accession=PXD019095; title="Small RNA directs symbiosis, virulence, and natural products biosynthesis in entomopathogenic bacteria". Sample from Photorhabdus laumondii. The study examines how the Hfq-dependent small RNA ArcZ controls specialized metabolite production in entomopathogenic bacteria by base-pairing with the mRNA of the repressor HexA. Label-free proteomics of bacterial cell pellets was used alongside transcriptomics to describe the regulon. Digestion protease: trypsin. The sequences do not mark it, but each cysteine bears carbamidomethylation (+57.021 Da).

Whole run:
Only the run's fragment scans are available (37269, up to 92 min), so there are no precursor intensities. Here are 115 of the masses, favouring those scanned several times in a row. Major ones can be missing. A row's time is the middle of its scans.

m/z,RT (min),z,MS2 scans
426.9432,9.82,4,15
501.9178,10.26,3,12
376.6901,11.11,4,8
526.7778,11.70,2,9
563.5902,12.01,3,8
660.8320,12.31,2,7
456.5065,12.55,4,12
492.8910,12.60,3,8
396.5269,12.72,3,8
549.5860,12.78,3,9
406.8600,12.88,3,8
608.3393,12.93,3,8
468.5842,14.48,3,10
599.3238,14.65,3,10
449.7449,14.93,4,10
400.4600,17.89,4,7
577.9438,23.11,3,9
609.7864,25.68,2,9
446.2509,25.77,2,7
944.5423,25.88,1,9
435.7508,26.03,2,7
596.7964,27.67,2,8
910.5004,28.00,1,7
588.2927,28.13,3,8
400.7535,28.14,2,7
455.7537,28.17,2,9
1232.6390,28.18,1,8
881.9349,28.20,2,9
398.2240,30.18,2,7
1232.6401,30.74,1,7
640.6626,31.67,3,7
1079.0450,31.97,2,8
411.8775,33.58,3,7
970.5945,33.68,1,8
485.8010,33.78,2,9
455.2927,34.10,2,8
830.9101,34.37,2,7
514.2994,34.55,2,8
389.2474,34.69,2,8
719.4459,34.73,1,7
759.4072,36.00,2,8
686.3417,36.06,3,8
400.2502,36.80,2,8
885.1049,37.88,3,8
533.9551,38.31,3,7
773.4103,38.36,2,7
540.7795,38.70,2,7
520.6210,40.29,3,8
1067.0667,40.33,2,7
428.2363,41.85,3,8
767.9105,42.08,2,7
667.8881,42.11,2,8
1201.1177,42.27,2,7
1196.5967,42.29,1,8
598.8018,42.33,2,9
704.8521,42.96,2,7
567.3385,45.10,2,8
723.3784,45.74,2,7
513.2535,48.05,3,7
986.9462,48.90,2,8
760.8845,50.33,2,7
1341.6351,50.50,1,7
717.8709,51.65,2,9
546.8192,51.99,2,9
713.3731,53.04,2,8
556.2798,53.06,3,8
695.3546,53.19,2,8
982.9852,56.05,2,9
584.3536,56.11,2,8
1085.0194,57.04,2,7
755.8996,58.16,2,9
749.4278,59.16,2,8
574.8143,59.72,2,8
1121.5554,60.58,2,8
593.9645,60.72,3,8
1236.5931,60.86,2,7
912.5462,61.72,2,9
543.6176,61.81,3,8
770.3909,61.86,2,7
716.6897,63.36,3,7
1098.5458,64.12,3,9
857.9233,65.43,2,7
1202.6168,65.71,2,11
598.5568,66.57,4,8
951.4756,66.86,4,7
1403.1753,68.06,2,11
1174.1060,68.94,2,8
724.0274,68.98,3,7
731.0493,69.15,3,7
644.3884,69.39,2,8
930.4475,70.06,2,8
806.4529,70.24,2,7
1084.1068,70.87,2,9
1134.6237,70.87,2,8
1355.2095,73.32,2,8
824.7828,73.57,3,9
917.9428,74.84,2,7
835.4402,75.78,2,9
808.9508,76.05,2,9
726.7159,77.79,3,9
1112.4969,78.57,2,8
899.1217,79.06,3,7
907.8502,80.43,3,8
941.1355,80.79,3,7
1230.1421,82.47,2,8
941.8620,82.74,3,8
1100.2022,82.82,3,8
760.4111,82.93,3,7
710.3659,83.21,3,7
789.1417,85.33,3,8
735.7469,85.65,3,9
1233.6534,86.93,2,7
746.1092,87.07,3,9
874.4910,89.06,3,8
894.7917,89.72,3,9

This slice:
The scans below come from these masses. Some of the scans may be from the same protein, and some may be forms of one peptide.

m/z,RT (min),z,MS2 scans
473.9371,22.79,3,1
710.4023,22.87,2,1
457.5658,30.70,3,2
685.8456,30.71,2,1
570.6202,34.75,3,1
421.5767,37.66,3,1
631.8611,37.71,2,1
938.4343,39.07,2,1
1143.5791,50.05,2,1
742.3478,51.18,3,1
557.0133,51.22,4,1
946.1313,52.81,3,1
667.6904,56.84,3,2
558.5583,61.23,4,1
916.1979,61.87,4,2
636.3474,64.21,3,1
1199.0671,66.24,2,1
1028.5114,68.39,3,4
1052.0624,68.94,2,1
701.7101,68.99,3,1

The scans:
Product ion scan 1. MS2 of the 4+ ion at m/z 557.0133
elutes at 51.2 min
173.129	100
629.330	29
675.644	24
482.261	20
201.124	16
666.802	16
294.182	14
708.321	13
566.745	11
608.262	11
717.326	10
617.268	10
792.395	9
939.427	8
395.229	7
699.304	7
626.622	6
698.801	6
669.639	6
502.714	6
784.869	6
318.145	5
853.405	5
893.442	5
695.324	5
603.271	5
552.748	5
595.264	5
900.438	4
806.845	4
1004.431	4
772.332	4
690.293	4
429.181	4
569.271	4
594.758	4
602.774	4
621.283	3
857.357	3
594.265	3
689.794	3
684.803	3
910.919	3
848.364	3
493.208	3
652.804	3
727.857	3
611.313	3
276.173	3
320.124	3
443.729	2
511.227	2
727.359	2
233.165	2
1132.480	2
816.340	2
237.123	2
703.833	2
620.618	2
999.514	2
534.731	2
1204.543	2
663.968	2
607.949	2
Fragment ions:
  294.18 y2
  395.23 y3
  482.26 y4
  629.33 y5
  792.40 y6
  893.44 y7
  727.36 y11++
  784.87 y12++
  853.41 y13++
  569.27 y13+++
  910.92 y14++
  939.43 y15++
  626.62 y15+++
  675.64 y16+++
  201.12 b2
  772.33 b7
  1204.54 b10
  602.77 b10++
  666.80 b11++
  717.33 b12++
  276.17 y2-H2O
  611.31 y5-H2O
  594.27 b10-NH3++
  708.32 b12-H2O++
  173.13 a2
  320.12 FGD internal
  594.76 b10-NH3++ iso1
  595.26 b10-NH3++ iso2
  603.27 b10++ iso1
  727.86 y11++ iso1
ID: SLFGDHDRFEQTYFSTFK - 0.99

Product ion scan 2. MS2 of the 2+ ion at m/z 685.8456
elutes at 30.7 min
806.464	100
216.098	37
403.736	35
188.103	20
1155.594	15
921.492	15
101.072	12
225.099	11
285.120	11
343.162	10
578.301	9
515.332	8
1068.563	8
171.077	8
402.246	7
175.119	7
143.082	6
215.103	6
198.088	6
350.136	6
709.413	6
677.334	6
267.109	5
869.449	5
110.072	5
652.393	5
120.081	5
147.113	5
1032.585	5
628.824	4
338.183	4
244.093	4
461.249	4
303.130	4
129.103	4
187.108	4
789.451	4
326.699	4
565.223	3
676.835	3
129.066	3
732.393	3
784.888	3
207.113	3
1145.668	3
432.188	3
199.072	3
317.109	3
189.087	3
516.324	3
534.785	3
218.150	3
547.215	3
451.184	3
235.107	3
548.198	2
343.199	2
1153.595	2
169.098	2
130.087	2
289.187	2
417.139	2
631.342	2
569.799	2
Fragment ions:
  175.12 y1
  402.25 y3
  515.33 y4
  652.39 y5
  709.41 y6
  806.46 y7
  403.74 y7++
  921.49 y8
  461.25 y8++
  1068.56 y9
  534.79 y9++
  1155.59 y10
  578.30 y10++
  628.82 y11++
  216.10 b2
  303.13 b3
  565.22 b5
  198.09 b2-H2O
  199.07 b2-NH3
  285.12 b3-H2O
  432.19 b4-H2O
  547.22 b5-H2O
  548.20 b5-NH3
  188.10 a2
  676.84 p-H2O++
  677.33 p-NH3++
  171.08 TS-H2O internal
  189.09 TS internal
  207.11 SF-CO internal
  235.11 SF internal
  350.14 SFD internal
  451.18 TSFD internal
  110.07 H immonium
  120.08 F immonium
ID: NTSFDPGHINIR - 0.99

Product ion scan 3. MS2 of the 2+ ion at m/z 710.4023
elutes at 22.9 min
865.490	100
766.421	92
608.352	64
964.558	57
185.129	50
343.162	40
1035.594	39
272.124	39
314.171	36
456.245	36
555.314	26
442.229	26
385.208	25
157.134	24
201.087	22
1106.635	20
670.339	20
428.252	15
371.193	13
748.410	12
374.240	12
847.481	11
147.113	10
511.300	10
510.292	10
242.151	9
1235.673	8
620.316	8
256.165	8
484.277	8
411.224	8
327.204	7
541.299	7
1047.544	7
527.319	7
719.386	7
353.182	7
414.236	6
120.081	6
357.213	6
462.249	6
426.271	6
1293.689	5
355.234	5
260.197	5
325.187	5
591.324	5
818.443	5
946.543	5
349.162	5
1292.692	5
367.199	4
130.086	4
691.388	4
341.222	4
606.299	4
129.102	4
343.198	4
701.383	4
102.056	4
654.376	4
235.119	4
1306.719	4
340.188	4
Fragment ions:
  147.11 y1
  260.20 y2
  374.24 y3
  511.30 y4
  608.35 y5
  766.42 y7
  865.49 y8
  964.56 y9
  1035.59 y10
  1106.64 y11
  1235.67 y12
  1306.72 y13
  185.13 b2
  314.17 b3
  385.21 b4
  456.25 b5
  555.31 b6
  654.38 b7
  129.10 y1-H2O
  130.09 y1-NH3
  357.21 y3-NH3
  591.32 y5-NH3
  691.39 y6-H2O
  748.41 y7-H2O
  847.48 y8-H2O
  946.54 y9-H2O
  367.20 b4-H2O
  157.13 a2
  428.25 a5
  527.32 a6
  201.09 AE internal
  235.12 PH internal
  242.15 AAV internal
  256.17 VVG internal
  272.12 AEA internal
  327.20 AVVG internal
  341.22 AAVV internal
  343.16 AEAA internal
  349.16 PHN internal
  371.19 EAAV internal
  462.25 PHNI internal
  102.06 E immonium
ID: IAEAAVVGTPHNIK - 0.99

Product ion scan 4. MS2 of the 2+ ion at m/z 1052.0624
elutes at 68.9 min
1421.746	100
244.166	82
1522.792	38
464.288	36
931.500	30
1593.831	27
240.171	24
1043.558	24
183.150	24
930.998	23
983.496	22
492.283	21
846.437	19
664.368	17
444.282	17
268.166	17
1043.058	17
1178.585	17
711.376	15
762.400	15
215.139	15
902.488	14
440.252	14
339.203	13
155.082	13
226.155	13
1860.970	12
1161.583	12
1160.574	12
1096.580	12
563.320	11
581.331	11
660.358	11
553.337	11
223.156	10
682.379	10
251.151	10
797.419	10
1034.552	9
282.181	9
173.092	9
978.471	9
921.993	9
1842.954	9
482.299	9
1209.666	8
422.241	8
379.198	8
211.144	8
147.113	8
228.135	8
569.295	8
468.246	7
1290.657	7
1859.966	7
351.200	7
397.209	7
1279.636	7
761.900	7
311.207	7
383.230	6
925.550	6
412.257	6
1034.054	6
Fragment ions:
  147.11 y1
  244.17 y2
  444.28 y4
  660.36 y6
  846.44 y7
  983.50 y8
  1096.58 y9
  1209.67 y10
  1421.75 y12
  711.38 y12++
  1522.79 y13
  761.90 y13++
  1593.83 y14
  797.42 y14++
  902.49 y16++
  931.00 y17++
  397.21 b4
  581.33 b6
  682.38 b7
  1859.97 b17
  226.16 y2-H2O
  921.99 y17-H2O++
  379.20 b4-H2O
  492.28 b5-H2O
  563.32 b6-H2O
  664.37 b7-H2O
  215.14 a2
  553.34 a6
  1043.06 p-H2O++
  1043.56 p-NH3++
  155.08 GP internal
  173.09 AT internal
  183.15 PI-CO internal
  211.14 PI internal
  223.16 LH-CO internal
  251.15 LH internal
  268.17 IGP internal
  282.18 PIA internal
  339.20 GPIA internal
  383.23 PIAT internal
  762.40 PDILHW internal
  931.50 y17++ iso1
  1860.97 b17 iso1
ID: EIGPIATPDILHWTDSLPK - 0.99

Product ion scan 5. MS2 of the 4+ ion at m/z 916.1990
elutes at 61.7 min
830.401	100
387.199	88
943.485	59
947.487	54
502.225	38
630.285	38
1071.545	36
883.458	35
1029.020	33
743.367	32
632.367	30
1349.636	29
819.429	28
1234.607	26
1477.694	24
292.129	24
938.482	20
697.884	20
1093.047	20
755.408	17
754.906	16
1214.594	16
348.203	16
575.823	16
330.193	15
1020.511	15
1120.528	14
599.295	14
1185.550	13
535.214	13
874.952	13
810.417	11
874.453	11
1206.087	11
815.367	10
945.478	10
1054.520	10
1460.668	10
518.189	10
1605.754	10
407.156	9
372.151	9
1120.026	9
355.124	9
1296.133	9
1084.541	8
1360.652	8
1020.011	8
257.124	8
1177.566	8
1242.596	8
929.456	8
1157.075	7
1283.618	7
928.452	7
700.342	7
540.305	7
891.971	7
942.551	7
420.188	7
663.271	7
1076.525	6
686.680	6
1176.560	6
Fragment ions:
  387.20 y3
  502.23 y4
  630.29 y5
  743.37 y6
  830.40 y7
  943.49 y8
  1071.55 y9
  1234.61 y10
  1349.64 y11
  1477.69 y12
  1605.75 y13
  1460.67 y24++
  348.20 b3
  942.55 b9
  540.31 b10++
  575.82 b11++
  632.37 b12++
  697.88 b13++
  754.91 b14++
  819.43 b15++
  883.46 b16++
  947.49 b17++
  1029.02 b18++
  1093.05 b19++
  1157.08 b20++
  1214.59 b21++
  1296.13 b22++
  1054.52 y9-NH3
  330.19 b3-H2O
  810.42 b15-H2O++
  874.45 b16-H2O++
  874.95 b16-NH3++
  938.48 b17-H2O++
  1020.01 b18-H2O++
  1020.51 b18-NH3++
  1084.54 b19-NH3++
  1206.09 b21-NH3++
  257.12 QQ internal
  292.13 QY internal
  372.15 NEQ internal
  407.16 QDY internal
  420.19 QQY internal
  535.21 YQQD internal
  755.41 b14++ iso1
ID: HPIPIAIAEHALMNEQQYQQDYQLSLQDPDR - 0.99

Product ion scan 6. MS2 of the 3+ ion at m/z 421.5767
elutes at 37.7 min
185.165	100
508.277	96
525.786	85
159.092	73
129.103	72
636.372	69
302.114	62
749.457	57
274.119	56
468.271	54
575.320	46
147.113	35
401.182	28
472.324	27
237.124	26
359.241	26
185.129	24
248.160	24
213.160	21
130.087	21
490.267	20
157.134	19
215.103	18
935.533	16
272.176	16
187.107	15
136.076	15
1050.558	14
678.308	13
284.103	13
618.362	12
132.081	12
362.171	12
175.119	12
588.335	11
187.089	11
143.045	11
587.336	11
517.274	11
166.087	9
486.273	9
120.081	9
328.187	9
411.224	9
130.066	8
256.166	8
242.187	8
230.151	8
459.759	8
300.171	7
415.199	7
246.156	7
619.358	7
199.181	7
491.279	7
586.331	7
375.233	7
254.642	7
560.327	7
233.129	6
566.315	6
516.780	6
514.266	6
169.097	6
Fragment ions:
  147.11 y1
  248.16 y2
  411.22 y3
  508.28 y4
  254.64 y4++
  636.37 y5
  749.46 y6
  375.23 y6++
  935.53 y7
  468.27 y7++
  1050.56 y8
  525.79 y8++
  575.32 y9++
  213.16 b2
  328.19 b3
  514.27 b4
  129.10 y1-H2O
  130.09 y1-NH3
  230.15 y2-H2O
  490.27 y4-H2O
  618.36 y5-H2O
  459.76 y7-NH3++
  516.78 y8-H2O++
  517.27 y8-NH3++
  566.32 y9-H2O++
  185.17 a2
  486.27 a4
  187.11 VD-CO internal
  215.10 VD internal
  242.19 IK internal
  272.18 WI-CO internal
  274.12 DW-CO internal
  300.17 WI internal
  302.11 DW internal
  362.17 PYT internal
  401.18 VDW internal
  415.20 DWI internal
  136.08 Y immonium
  159.09 W immonium
  491.28 y4-H2O iso1
  619.36 y5-H2O iso1
ID: IVDWIKPYTK - 0.99

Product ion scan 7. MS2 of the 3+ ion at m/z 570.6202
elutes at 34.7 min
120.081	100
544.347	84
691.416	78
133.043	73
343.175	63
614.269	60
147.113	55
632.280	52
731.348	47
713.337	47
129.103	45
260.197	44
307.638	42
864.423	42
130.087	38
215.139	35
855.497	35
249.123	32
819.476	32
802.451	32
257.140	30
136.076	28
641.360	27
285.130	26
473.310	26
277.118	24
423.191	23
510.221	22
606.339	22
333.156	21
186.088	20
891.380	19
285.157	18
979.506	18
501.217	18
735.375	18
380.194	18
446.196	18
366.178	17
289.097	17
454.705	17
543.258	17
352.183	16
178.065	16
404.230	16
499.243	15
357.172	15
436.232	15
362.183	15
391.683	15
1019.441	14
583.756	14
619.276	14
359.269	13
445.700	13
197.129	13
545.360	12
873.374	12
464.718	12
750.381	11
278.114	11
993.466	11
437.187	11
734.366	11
Fragment ions:
  147.11 y1
  260.20 y2
  359.27 y3
  473.31 y4
  544.35 y5
  691.42 y6
  819.48 y7
  979.51 y8
  734.37 y12++
  380.19 b3
  632.28 b5
  731.35 b6
  366.18 b6++
  891.38 b7
  446.20 b7++
  1019.44 b8
  510.22 b8++
  583.76 b9++
  619.28 b10++
  129.10 y1-H2O
  130.09 y1-NH3
  802.45 y7-NH3
  362.18 b3-H2O
  499.24 b4-H2O
  614.27 b5-H2O
  307.64 b5-H2O++
  713.34 b6-H2O
  357.17 b6-H2O++
  873.37 b7-H2O
  437.19 b7-H2O++
  501.22 b8-H2O++
  215.14 a2
  186.09 AN internal
  285.16 ANV internal
  289.10 CQ internal
  333.16 FAN internal
  120.08 F immonium
  133.04 C(cam) immonium
  545.36 y5 iso1
ID: ELHHDVCQFANVLK - 0.99
Another precursor seems to contribute: FEEEGIFNR (2+), giving b2 277.12, y3 436.23, y5 606.34, y6 735.38, y7 864.42, y8 993.47

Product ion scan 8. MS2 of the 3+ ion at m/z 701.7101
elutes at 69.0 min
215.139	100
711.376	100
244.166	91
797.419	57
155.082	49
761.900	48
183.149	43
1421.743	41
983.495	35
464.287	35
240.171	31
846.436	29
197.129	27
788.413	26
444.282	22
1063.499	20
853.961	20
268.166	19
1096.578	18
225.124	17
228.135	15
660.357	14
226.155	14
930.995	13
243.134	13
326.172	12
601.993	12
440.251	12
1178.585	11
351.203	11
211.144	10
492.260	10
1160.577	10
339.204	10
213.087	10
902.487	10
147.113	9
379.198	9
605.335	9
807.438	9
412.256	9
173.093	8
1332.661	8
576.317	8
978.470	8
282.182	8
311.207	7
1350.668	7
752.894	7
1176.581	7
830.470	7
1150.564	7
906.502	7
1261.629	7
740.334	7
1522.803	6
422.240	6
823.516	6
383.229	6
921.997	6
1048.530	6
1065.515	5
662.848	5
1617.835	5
Same neutral mass as scan 4, in a different charge state and at about the same time. The peaks in common include that scan's y9, y12, y12++, y13, y13++, y14++, y16++ and y17++.
Fragment ions:
  147.11 y1
  244.17 y2
  444.28 y4
  660.36 y6
  846.44 y7
  983.50 y8
  1096.58 y9
  605.34 y10++
  662.85 y11++
  1421.74 y12
  711.38 y12++
  1522.80 y13
  761.90 y13++
  797.42 y14++
  853.96 y15++
  902.49 y16++
  601.99 y16+++
  931.00 y17++
  243.13 b2
  226.16 y2-H2O
  752.89 y13-H2O++
  788.41 y14-H2O++
  922.00 y17-H2O++
  225.12 b2-H2O
  379.20 b4-H2O
  215.14 a2
  155.08 GP internal
  173.09 AT internal
  183.15 PI-CO internal
  211.14 PI internal
  213.09 PD internal
  268.17 IGP internal
  282.18 PIA internal
  326.17 PDI internal
  339.20 GPIA internal
  383.23 PIAT internal
  576.32 PDILH internal
ID: EIGPIATPDILHWTDSLPK - 0.99
Another precursor seems to contribute: HIVIATDGVFSMDGVIADLK (3+), giving b8 807.44, y8 830.47, b9 906.50, y10 1048.53

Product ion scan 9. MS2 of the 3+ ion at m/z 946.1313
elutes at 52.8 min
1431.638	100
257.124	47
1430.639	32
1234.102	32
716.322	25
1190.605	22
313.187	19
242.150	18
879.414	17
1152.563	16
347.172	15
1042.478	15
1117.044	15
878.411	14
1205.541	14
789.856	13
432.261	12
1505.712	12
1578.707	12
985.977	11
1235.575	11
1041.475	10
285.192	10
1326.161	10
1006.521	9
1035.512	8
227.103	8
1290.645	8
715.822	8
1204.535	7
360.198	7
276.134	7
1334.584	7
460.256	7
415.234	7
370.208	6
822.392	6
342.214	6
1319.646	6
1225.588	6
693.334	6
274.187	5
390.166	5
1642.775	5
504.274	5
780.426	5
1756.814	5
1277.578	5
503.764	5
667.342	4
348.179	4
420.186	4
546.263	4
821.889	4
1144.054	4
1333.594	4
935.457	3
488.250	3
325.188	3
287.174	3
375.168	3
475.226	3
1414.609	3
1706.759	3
Fragment ions:
  274.19 y2
  504.27 y4
  667.34 y5
  780.43 y6
  1006.52 y8
  503.76 y8++
  1190.61 y10
  1319.65 y11
  1505.71 y13
  1642.78 y14
  821.89 y14++
  1756.81 y15
  935.46 y16++
  985.98 y17++
  1035.51 y18++
  1117.04 y19++
  1152.56 y20++
  1234.10 y21++
  1290.65 y22++
  1326.16 y23++
  257.12 b3
  370.21 b4
  1144.05 y20-NH3++
  1225.59 y21-NH3++
  342.21 a4
  227.10 EP internal
  313.19 QAI internal
  822.39 y14++ iso1
ID: GQAIYAYVTLNHGEEPSPELYTEVR - 0.99

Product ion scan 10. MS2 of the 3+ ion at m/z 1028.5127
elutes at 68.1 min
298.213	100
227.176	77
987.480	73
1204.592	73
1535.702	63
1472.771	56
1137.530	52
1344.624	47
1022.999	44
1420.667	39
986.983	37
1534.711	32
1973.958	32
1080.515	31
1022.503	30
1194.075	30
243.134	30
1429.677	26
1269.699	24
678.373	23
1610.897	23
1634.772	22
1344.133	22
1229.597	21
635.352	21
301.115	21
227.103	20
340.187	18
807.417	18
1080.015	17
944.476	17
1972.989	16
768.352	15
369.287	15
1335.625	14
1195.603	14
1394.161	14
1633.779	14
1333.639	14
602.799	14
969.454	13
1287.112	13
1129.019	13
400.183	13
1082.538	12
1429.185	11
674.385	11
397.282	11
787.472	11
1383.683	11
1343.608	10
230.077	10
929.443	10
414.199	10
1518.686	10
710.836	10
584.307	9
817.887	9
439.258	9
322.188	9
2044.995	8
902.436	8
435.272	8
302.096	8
Fragment ions: nothing assigned
ID: unidentified

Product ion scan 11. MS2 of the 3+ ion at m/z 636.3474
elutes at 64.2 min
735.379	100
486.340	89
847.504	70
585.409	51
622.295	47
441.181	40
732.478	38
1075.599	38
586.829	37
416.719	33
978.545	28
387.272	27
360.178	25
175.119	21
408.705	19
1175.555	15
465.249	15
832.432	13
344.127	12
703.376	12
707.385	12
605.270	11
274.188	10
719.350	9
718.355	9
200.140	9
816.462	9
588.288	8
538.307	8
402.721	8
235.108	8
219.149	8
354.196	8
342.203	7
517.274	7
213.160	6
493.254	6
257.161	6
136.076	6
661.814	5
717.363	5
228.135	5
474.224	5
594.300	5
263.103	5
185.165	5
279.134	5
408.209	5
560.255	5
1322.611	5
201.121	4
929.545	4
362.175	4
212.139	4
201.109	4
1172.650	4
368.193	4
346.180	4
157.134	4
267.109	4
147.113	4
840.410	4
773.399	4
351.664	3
Fragment ions:
  175.12 y1
  274.19 y2
  387.27 y3
  486.34 y4
  585.41 y5
  732.48 y6
  847.50 y7
  978.55 y8
  1075.60 y9
  538.31 y9++
  1172.65 y10
  586.83 y10++
  228.14 b2
  493.25 b4
  622.30 b5
  735.38 b6
  368.19 b6++
  832.43 b7
  416.72 b7++
  465.25 b8++
  1175.56 b10
  1322.61 b11
  661.81 b11++
  257.16 y2-NH3
  605.27 b5-NH3
  717.36 b6-H2O
  718.36 b6-NH3
  408.21 b7-NH3++
  200.14 a2
  594.30 a5
  707.39 a6
  185.17 VL-CO internal
  213.16 VL internal
  235.11 DF-CO internal
  263.10 DF internal
  267.11 HE internal
  344.13 PMD internal
  362.18 DFV internal
  441.18 PPMD internal
ID: LNQHELPPMDFVVLVR - 0.99

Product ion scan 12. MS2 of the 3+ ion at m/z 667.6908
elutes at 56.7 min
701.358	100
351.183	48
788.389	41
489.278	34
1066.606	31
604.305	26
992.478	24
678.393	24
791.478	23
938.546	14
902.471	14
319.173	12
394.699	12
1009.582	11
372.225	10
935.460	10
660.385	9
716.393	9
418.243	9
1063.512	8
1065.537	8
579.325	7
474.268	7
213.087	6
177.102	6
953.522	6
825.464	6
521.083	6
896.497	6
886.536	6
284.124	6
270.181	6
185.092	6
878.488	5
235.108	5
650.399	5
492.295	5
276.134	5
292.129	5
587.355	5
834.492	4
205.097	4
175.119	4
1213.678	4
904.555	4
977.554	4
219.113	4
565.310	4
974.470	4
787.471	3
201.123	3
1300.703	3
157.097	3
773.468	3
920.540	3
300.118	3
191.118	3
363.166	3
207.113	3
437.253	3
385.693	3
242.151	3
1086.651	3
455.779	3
Fragment ions:
  175.12 y1
  319.17 y3
  418.24 y4
  489.28 y5
  604.31 y6
  701.36 y7
  351.18 y7++
  788.39 y8
  394.70 y8++
  935.46 y9
  992.48 y10
  1063.51 y11
  242.15 b3
  492.30 b5
  579.33 b6
  678.39 b7
  791.48 b8
  938.55 b9
  1009.58 b10
  1066.61 b11
  1213.68 b12
  1300.70 b13
  385.69 y8-H2O++
  974.47 y10-H2O
  660.39 b7-H2O
  773.47 b8-H2O
  920.54 b9-H2O
  650.40 a7
  177.10 GF-CO internal
  185.09 SP internal
  191.12 FA-CO internal
  205.10 GF internal
  207.11 FS-CO internal
  213.09 PD internal
  219.11 FA internal
  235.11 FS internal
  276.13 FAG internal
  284.12 PDA internal
  292.13 GFS internal
  300.12 SPD internal
  363.17 AGFS internal
  437.25 IHSV internal
ID: IGAIHSVIFAGFSPDAVSGR - 0.99
Another precursor seems to contribute: VGLYWELPTTR (2+), giving b2 157.10, b3 270.18, y4 474.27, y5 587.36, y6 716.39, y7 902.47, y8 1065.54

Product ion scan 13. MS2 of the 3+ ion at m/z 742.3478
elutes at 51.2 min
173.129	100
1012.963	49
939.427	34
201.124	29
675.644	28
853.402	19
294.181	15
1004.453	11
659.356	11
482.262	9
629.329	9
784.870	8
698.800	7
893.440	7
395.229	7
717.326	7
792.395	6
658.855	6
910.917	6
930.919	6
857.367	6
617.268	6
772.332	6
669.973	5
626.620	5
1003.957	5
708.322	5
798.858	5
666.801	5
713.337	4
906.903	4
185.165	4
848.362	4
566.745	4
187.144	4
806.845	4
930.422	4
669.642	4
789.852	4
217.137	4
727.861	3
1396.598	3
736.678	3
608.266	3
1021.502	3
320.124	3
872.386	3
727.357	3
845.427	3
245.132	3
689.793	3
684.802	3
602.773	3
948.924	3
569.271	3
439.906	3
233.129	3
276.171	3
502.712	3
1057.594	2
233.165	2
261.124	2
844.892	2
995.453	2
Same neutral mass as scan 1, at another charge and at about the same time. Recurring here: that scan's y7, y11++, y12++, y13++, y14++, y15++, y15+++ and y16+++.
Fragment ions:
  294.18 y2
  395.23 y3
  482.26 y4
  629.33 y5
  792.40 y6
  893.44 y7
  1021.50 y8
  727.36 y11++
  784.87 y12++
  853.40 y13++
  910.92 y14++
  939.43 y15++
  626.62 y15+++
  1012.96 y16++
  675.64 y16+++
  713.34 y17+++
  201.12 b2
  772.33 b7
  602.77 b10++
  666.80 b11++
  717.33 b12++
  798.86 b13++
  872.39 b14++
  276.17 y2-H2O
  844.89 y13-NH3++
  930.42 y15-H2O++
  930.92 y15-NH3++
  1003.96 y16-H2O++
  708.32 b12-H2O++
  789.85 b13-H2O++
  906.90 b15-H2O++
  173.13 a2
  736.68 p-NH3+++
  320.12 FGD internal
  727.86 y11++ iso1
  1004.45 y16-H2O++ iso1
ID: SLFGDHDRFEQTYFSTFK - 0.99

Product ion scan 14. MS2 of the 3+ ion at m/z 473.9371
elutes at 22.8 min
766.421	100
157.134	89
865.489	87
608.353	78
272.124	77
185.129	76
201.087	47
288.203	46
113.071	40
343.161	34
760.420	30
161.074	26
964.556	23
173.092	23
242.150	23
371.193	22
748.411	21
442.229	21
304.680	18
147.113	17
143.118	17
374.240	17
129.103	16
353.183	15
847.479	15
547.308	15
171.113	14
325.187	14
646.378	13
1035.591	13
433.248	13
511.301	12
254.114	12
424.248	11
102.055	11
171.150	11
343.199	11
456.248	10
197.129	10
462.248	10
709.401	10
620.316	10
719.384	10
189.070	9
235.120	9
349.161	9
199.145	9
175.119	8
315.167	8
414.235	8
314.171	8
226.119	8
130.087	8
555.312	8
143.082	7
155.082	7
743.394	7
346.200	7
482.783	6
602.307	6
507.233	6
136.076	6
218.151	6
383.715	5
The same neutral mass as scan 3, in a different charge state and at about the same time. Shared peaks include that scan's y1, y3, y4, y5, y7, y8, y9 and y10.
Fragment ions:
  147.11 y1
  374.24 y3
  511.30 y4
  608.35 y5
  304.68 y5++
  709.40 y6
  766.42 y7
  383.72 y7++
  865.49 y8
  433.25 y8++
  964.56 y9
  482.78 y9++
  1035.59 y10
  185.13 b2
  314.17 b3
  456.25 b5
  555.31 b6
  129.10 y1-H2O
  130.09 y1-NH3
  346.20 y6-H2O++
  748.41 y7-H2O
  847.48 y8-H2O
  157.13 a2
  143.08 AA internal
  143.12 AV-CO internal
  171.11 AV internal
  171.15 VV-CO internal
  173.09 AE-CO internal
  199.15 VV internal
  201.09 AE internal
  235.12 PH internal
  242.15 AAV internal
  254.11 AEA-H2O internal
  272.12 AEA internal
  343.16 AEAA internal
  349.16 PHN internal
  371.19 EAAV internal
  462.25 PHNI internal
  102.06 E immonium
ID: IAEAAVVGTPHNIK - 0.99

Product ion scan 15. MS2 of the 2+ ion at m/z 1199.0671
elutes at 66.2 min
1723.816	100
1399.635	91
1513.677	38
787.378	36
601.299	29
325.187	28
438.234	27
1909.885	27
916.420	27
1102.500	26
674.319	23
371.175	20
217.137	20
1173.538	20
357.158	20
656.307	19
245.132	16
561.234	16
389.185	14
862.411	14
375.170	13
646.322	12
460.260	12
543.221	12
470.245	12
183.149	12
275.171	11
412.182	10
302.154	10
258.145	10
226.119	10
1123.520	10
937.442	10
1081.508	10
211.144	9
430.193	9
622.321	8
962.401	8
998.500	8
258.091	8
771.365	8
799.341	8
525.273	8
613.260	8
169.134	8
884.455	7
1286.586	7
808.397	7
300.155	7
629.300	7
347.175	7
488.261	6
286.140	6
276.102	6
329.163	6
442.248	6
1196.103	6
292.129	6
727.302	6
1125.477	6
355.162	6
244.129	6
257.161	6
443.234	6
Fragment ions:
  275.17 y2
  438.23 y3
  601.30 y4
  787.38 y5
  916.42 y6
  1102.50 y7
  1173.54 y8
  1399.64 y10
  1513.68 y11
  1723.82 y13
  862.41 y13++
  1909.89 y15
  245.13 b2
  302.15 b3
  389.19 b4
  674.32 b7
  771.37 b8
  884.46 b9
  998.50 b10
  257.16 y2-H2O
  258.15 y2-NH3
  371.18 b4-H2O
  470.25 b5-H2O
  656.31 b7-H2O
  217.14 a2
  646.32 a7
  183.15 PI-CO internal
  211.14 PI internal
  226.12 GSV-H2O internal
  244.13 GSV internal
  258.09 MGS-H2O internal
  276.10 MGS internal
  286.14 VGE internal
  292.13 YQ internal
  325.19 PIN internal
  375.17 MGSV internal
  412.18 NPEA internal
  613.26 PEAWE internal
  622.32 PINPEA internal
  799.34 PEAWEW internal
ID: IMGSVGEPINPEAWEWYYQK - 0.99

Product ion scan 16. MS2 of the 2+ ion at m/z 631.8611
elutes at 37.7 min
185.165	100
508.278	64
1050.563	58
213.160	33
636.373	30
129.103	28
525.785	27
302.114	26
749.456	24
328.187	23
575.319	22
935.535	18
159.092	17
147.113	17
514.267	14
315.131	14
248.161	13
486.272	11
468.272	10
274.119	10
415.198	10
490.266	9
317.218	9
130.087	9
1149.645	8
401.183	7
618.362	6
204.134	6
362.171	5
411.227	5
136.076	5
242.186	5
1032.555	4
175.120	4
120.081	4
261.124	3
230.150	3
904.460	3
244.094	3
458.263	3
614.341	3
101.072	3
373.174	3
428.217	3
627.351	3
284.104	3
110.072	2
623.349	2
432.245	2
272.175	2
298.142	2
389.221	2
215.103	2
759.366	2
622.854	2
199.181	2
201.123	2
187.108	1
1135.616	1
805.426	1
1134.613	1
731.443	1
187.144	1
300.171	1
The same neutral mass as scan 6, in a different charge state and at about the same time. Recurring here: scan 6's y4, y5, y6, y7, y7++, y8, y8++ and y9++.
Fragment ions:
  147.11 y1
  248.16 y2
  411.23 y3
  508.28 y4
  636.37 y5
  749.46 y6
  935.54 y7
  468.27 y7++
  1050.56 y8
  525.79 y8++
  575.32 y9++
  213.16 b2
  328.19 b3
  514.27 b4
  627.35 b5
  129.10 y1-H2O
  130.09 y1-NH3
  230.15 y2-H2O
  490.27 y4-H2O
  618.36 y5-H2O
  731.44 y6-H2O
  1032.56 y8-H2O
  185.17 a2
  486.27 a4
  622.85 p-H2O++
  623.35 p-NH3++
  187.11 VD-CO internal
  215.10 VD internal
  242.19 IK internal
  261.12 PY internal
  272.18 WI-CO internal
  274.12 DW-CO internal
  300.17 WI internal
  302.11 DW internal
  362.17 PYT internal
  389.22 KPY internal
  401.18 VDW internal
  415.20 DWI internal
  136.08 Y immonium
  159.09 W immonium
ID: IVDWIKPYTK - 0.99

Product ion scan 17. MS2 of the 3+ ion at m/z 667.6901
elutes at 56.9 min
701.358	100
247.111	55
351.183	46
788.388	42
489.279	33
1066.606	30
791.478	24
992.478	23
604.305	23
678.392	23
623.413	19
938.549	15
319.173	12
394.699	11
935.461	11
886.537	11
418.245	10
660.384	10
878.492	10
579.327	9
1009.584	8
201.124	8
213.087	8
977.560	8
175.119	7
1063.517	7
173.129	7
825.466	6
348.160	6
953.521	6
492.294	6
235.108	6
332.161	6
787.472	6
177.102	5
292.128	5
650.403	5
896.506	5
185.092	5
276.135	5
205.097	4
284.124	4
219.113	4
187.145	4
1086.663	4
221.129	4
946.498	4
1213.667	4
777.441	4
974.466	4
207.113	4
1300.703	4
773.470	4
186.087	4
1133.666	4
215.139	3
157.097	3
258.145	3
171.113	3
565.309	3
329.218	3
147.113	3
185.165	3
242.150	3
The same precursor as scan 12 and at about the same time. The peaks in common include that scan's y6, y7, y7++, y8, y8++, y9, y10 and y11.
Fragment ions:
  175.12 y1
  319.17 y3
  418.25 y4
  489.28 y5
  604.31 y6
  701.36 y7
  351.18 y7++
  788.39 y8
  394.70 y8++
  935.46 y9
  992.48 y10
  1063.52 y11
  171.11 b2
  242.15 b3
  492.29 b5
  579.33 b6
  678.39 b7
  791.48 b8
  938.55 b9
  1009.58 b10
  1066.61 b11
  1213.67 b12
  1300.70 b13
  974.47 y10-H2O
  660.38 b7-H2O
  773.47 b8-H2O
  650.40 a7
  157.10 SP-CO internal
  177.10 GF-CO internal
  185.09 SP internal
  205.10 GF internal
  207.11 FS-CO internal
  213.09 PD internal
  219.11 FA internal
  235.11 FS internal
  258.15 AVS internal
  276.14 FAG internal
  284.12 PDA internal
  292.13 GFS internal
  332.16 FSP internal
ID: IGAIHSVIFAGFSPDAVSGR - 0.99

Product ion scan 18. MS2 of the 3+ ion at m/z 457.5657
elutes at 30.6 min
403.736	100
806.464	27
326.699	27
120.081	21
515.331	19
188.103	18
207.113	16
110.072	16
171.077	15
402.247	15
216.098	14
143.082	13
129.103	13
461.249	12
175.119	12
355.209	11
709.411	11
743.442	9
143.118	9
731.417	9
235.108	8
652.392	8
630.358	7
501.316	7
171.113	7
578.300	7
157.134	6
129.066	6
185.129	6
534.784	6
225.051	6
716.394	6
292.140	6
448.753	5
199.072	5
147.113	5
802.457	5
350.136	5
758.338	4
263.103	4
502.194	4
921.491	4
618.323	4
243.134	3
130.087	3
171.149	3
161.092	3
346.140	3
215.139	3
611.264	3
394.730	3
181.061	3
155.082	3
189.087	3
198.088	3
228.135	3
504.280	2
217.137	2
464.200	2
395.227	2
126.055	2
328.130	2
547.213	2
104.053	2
Same neutral mass as scan 2, at another charge and at about the same time. The peaks in common include that scan's y5, y6, y7, y7++, y8, y8++, y9++ and y10++.
Fragment ions:
  175.12 y1
  402.25 y3
  515.33 y4
  652.39 y5
  326.70 y5++
  709.41 y6
  355.21 y6++
  806.46 y7
  403.74 y7++
  921.49 y8
  461.25 y8++
  534.78 y9++
  578.30 y10++
  216.10 b2
  198.09 b2-H2O
  199.07 b2-NH3
  547.21 b5-H2O
  188.10 a2
  155.08 PG internal
  161.09 TS-CO internal
  171.08 TS-H2O internal
  189.09 TS internal
  207.11 SF-CO internal
  228.14 IN internal
  235.11 SF internal
  263.10 FD internal
  292.14 PGH internal
  350.14 SFD internal
  110.07 H immonium
  120.08 F immonium
ID: NTSFDPGHINIR - 0.99

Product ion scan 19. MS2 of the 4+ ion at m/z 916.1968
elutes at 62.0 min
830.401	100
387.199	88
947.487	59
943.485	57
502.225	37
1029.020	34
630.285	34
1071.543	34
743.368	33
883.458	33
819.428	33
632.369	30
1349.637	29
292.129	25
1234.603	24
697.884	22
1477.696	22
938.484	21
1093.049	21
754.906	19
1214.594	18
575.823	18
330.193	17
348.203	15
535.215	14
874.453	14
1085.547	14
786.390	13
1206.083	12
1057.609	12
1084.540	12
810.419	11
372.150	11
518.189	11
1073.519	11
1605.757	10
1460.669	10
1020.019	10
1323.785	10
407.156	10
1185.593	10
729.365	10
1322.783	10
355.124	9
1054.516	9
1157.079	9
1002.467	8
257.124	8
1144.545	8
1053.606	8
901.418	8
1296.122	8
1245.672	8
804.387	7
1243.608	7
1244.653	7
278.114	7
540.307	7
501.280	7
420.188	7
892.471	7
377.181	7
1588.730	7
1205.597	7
The same precursor as scan 5 and at about the same time. The peaks in common include that scan's y7, y8, y9, y10, y11, y12, y13 and y24++.
Fragment ions:
  387.20 y3
  502.23 y4
  630.29 y5
  743.37 y6
  830.40 y7
  943.49 y8
  1071.54 y9
  1234.60 y10
  1349.64 y11
  1477.70 y12
  1605.76 y13
  1460.67 y24++
  348.20 b3
  540.31 b10++
  575.82 b11++
  632.37 b12++
  697.88 b13++
  754.91 b14++
  819.43 b15++
  883.46 b16++
  947.49 b17++
  1029.02 b18++
  1093.05 b19++
  1157.08 b20++
  1214.59 b21++
  1296.12 b22++
  1054.52 y9-NH3
  1588.73 y13-NH3
  330.19 b3-H2O
  810.42 b15-H2O++
  874.45 b16-H2O++
  938.48 b17-H2O++
  1020.02 b18-H2O++
  1084.54 b19-NH3++
  1206.08 b21-NH3++
  257.12 QQ internal
  292.13 QY internal
  372.15 NEQ internal
  407.16 QDY internal
  420.19 QQY internal
  535.22 YQQD internal
ID: HPIPIAIAEHALMNEQQYQQDYQLSLQDPDR - 0.99

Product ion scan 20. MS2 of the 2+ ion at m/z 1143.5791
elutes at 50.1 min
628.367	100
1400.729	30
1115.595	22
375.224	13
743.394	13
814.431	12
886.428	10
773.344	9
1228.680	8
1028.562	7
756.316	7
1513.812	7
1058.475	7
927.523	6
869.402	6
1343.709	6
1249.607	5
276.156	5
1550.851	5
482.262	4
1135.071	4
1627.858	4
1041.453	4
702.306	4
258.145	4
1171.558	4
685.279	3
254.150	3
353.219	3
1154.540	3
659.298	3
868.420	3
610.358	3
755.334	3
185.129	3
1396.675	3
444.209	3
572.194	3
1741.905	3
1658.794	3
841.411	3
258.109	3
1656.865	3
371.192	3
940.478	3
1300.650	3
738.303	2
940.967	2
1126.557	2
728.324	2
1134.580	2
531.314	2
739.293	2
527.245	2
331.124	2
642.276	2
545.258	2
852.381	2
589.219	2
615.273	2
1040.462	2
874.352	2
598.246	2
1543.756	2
Fragment ions:
  276.16 y2
  375.22 y3
  531.31 y5
  628.37 y6
  743.39 y7
  814.43 y8
  927.52 y9
  1028.56 y10
  1115.60 y11
  1228.68 y12
  1343.71 y13
  1400.73 y14
  1513.81 y15
  1627.86 y16
  1741.91 y17
  185.13 b2
  444.21 b5
  545.26 b6
  659.30 b7
  773.34 b8
  886.43 b9
  1058.48 b11
  1171.56 b12
  1543.76 b16
  1658.79 b17
  258.15 y2-H2O
  610.36 y6-H2O
  254.15 b3-H2O
  527.25 b6-H2O
  642.28 b7-NH3
  755.33 b8-H2O
  756.32 b8-NH3
  868.42 b9-H2O
  869.40 b9-NH3
  1040.46 b11-H2O
  1041.45 b11-NH3
  1154.54 b12-NH3
  1134.58 p-H2O++
  1135.07 p-NH3++
  331.12 DTN internal
  353.22 PGVV internal
  482.26 PGVVE internal
ID: IASGDTNNLGDISTLADPGVVEK - 0.99

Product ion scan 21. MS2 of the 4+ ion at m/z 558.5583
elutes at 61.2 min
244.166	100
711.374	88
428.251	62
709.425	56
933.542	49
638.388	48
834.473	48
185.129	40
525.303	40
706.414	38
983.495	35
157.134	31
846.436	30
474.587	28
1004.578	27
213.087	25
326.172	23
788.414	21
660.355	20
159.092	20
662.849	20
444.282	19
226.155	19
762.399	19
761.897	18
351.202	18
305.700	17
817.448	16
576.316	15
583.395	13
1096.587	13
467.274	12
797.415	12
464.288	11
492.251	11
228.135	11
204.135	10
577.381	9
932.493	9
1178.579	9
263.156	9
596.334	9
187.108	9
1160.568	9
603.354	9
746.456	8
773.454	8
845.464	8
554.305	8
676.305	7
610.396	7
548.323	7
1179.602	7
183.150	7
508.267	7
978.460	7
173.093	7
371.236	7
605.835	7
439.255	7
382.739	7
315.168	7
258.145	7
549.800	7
Against scan 4, this peptide measures about 128.09 Da heavier. Recurring here: scan 4's y4, y6, y7, y8, y9, y12++, y13++ and y14++. Moved by the same mass: that scan's b4 to 525.30 (b5 here), b6 to 709.43 (b7 here).
Fragment ions:
  244.17 y2
  444.28 y4
  660.36 y6
  846.44 y7
  983.50 y8
  492.25 y8++
  1096.59 y9
  662.85 y11++
  711.37 y12++
  474.59 y12+++
  761.90 y13++
  508.27 y13+++
  797.42 y14++
  258.15 b2
  428.25 b4
  525.30 b5
  263.16 b5++
  638.39 b6
  709.43 b7
  226.16 y2-H2O
  596.33 y10-H2O++
  788.41 y14-H2O++
  610.40 a6
  554.31 p-NH3++++
  173.09 AT internal
  213.09 PD internal
  326.17 PDI internal
  439.26 PDIL internal
  576.32 PDILH internal
  762.40 PDILHW internal
  159.09 W immonium
ID: KEIGPIATPDILHWTDSLPK - 0.99
Another precursor seems to contribute: LAVQELLFGK (2+), giving b2 185.13, y2 204.14, y3 351.20, y4 464.29, y6 706.41, y7 834.47, y8 933.54, y9 1004.58

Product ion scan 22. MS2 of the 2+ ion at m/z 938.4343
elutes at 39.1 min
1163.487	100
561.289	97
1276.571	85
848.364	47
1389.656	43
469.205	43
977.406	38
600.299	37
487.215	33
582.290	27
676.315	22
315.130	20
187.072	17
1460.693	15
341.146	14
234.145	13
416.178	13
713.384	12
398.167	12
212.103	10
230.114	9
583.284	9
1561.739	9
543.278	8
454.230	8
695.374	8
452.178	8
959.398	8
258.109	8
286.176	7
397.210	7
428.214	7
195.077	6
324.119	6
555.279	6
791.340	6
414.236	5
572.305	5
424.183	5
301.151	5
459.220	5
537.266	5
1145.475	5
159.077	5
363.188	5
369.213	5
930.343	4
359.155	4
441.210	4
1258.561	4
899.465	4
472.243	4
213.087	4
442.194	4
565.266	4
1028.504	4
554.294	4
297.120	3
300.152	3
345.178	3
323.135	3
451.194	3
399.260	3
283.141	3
Fragment ions:
  234.15 y2
  363.19 y3
  561.29 y5
  676.32 y6
  791.34 y7
  848.36 y8
  977.41 y9
  1163.49 y10
  1276.57 y11
  1389.66 y12
  1460.69 y13
  1561.74 y14
  187.07 b2
  315.13 b3
  416.18 b4
  487.22 b5
  600.30 b6
  713.38 b7
  899.47 b8
  1028.50 b9
  345.18 y3-H2O
  543.28 y5-H2O
  959.40 y9-H2O
  1145.48 y10-H2O
  1258.56 y11-H2O
  297.12 b3-H2O
  398.17 b4-H2O
  469.21 b5-H2O
  582.29 b6-H2O
  695.37 b7-H2O
  159.08 a2
  459.22 a5
  572.31 a6
  212.10 QT-H2O internal
  213.09 DP internal
  230.11 QT internal
  258.11 EQ internal
  283.14 QTA-H2O internal
  286.18 TAI internal
  301.15 QTA internal
  341.15 EQT-H2O internal
  359.16 EQT internal
  399.26 TAII internal
  414.24 QTAI internal
  583.28 b6-H2O iso1
ID: GEQTAIIWEGDDPTESK - 0.99

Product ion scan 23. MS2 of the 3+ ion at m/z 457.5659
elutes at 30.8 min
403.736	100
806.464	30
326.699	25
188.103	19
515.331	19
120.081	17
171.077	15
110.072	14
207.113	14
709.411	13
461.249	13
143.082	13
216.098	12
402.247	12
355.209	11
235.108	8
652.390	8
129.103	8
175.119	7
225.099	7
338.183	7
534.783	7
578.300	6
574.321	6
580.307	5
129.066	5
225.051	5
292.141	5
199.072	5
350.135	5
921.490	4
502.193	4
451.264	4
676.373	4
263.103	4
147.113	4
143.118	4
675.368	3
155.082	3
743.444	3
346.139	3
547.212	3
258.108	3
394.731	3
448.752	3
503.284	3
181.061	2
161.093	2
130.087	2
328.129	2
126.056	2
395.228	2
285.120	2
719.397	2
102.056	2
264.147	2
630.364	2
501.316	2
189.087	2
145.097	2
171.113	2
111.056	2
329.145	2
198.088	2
Same precursor as scan 18 and at about the same time. Recurring here: scan 18's y6, y6++, y7, y7++, y8, y8++, y9++ and y10++.
Fragment ions:
  175.12 y1
  402.25 y3
  515.33 y4
  652.39 y5
  326.70 y5++
  709.41 y6
  355.21 y6++
  806.46 y7
  403.74 y7++
  921.49 y8
  461.25 y8++
  534.78 y9++
  578.30 y10++
  216.10 b2
  198.09 b2-H2O
  199.07 b2-NH3
  285.12 b3-H2O
  547.21 b5-H2O
  188.10 a2
  155.08 PG internal
  161.09 TS-CO internal
  171.08 TS-H2O internal
  189.09 TS internal
  207.11 SF-CO internal
  235.11 SF internal
  263.10 FD internal
  292.14 PGH internal
  350.14 SFD internal
  110.07 H immonium
  120.08 F immonium
ID: NTSFDPGHINIR - 0.99

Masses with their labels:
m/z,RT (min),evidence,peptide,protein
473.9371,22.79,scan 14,IAEAAVVGTPHNIK,acs
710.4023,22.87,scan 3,IAEAAVVGTPHNIK,acs
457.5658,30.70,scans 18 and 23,NTSFDPGHINIR,acs
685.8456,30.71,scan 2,NTSFDPGHINIR,acs
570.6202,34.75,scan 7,ELHHDVCQFANVLK,acs
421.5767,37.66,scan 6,IVDWIKPYTK,acs
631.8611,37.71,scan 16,IVDWIKPYTK,acs
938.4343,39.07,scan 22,GEQTAIIWEGDDPTESK,acs
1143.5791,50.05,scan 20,IASGDTNNLGDISTLADPGVVEK,acs
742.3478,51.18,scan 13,SLFGDHDRFEQTYFSTFK,acs
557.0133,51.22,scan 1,SLFGDHDRFEQTYFSTFK,acs
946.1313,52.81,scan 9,GQAIYAYVTLNHGEEPSPELYTEVR,acs
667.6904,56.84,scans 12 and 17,IGAIHSVIFAGFSPDAVSGR,acs
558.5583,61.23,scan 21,KEIGPIATPDILHWTDSLPK,acs
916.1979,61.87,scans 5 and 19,HPIPIAIAEHALMNEQQYQQDYQLSLQDPDR,acs
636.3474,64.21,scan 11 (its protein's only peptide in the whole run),LNQHELPPMDFVVLVR,rnpA (rests on one peptide)
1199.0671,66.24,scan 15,IMGSVGEPINPEAWEWYYQK,acs
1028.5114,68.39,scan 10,no label,-
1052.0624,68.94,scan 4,EIGPIATPDILHWTDSLPK,acs
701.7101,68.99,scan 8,EIGPIATPDILHWTDSLPK,acs

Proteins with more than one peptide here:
- Scans 1, 2, 3, 4, 5, 6, 7, 8, 9, 12, 13, 14, 15, 16, 17, 18, 19, 20, 21, 22 and 23: 13 peptides of Acetyl-coenzyme A synthetase (acs, Q7MBA6). These scans cover residues 7-37, 45-54, 57-68, 90-106, 112-125, 155-174, 382-401, 476-493, 542-580, 585-604 and 618-640 of its 651 residues.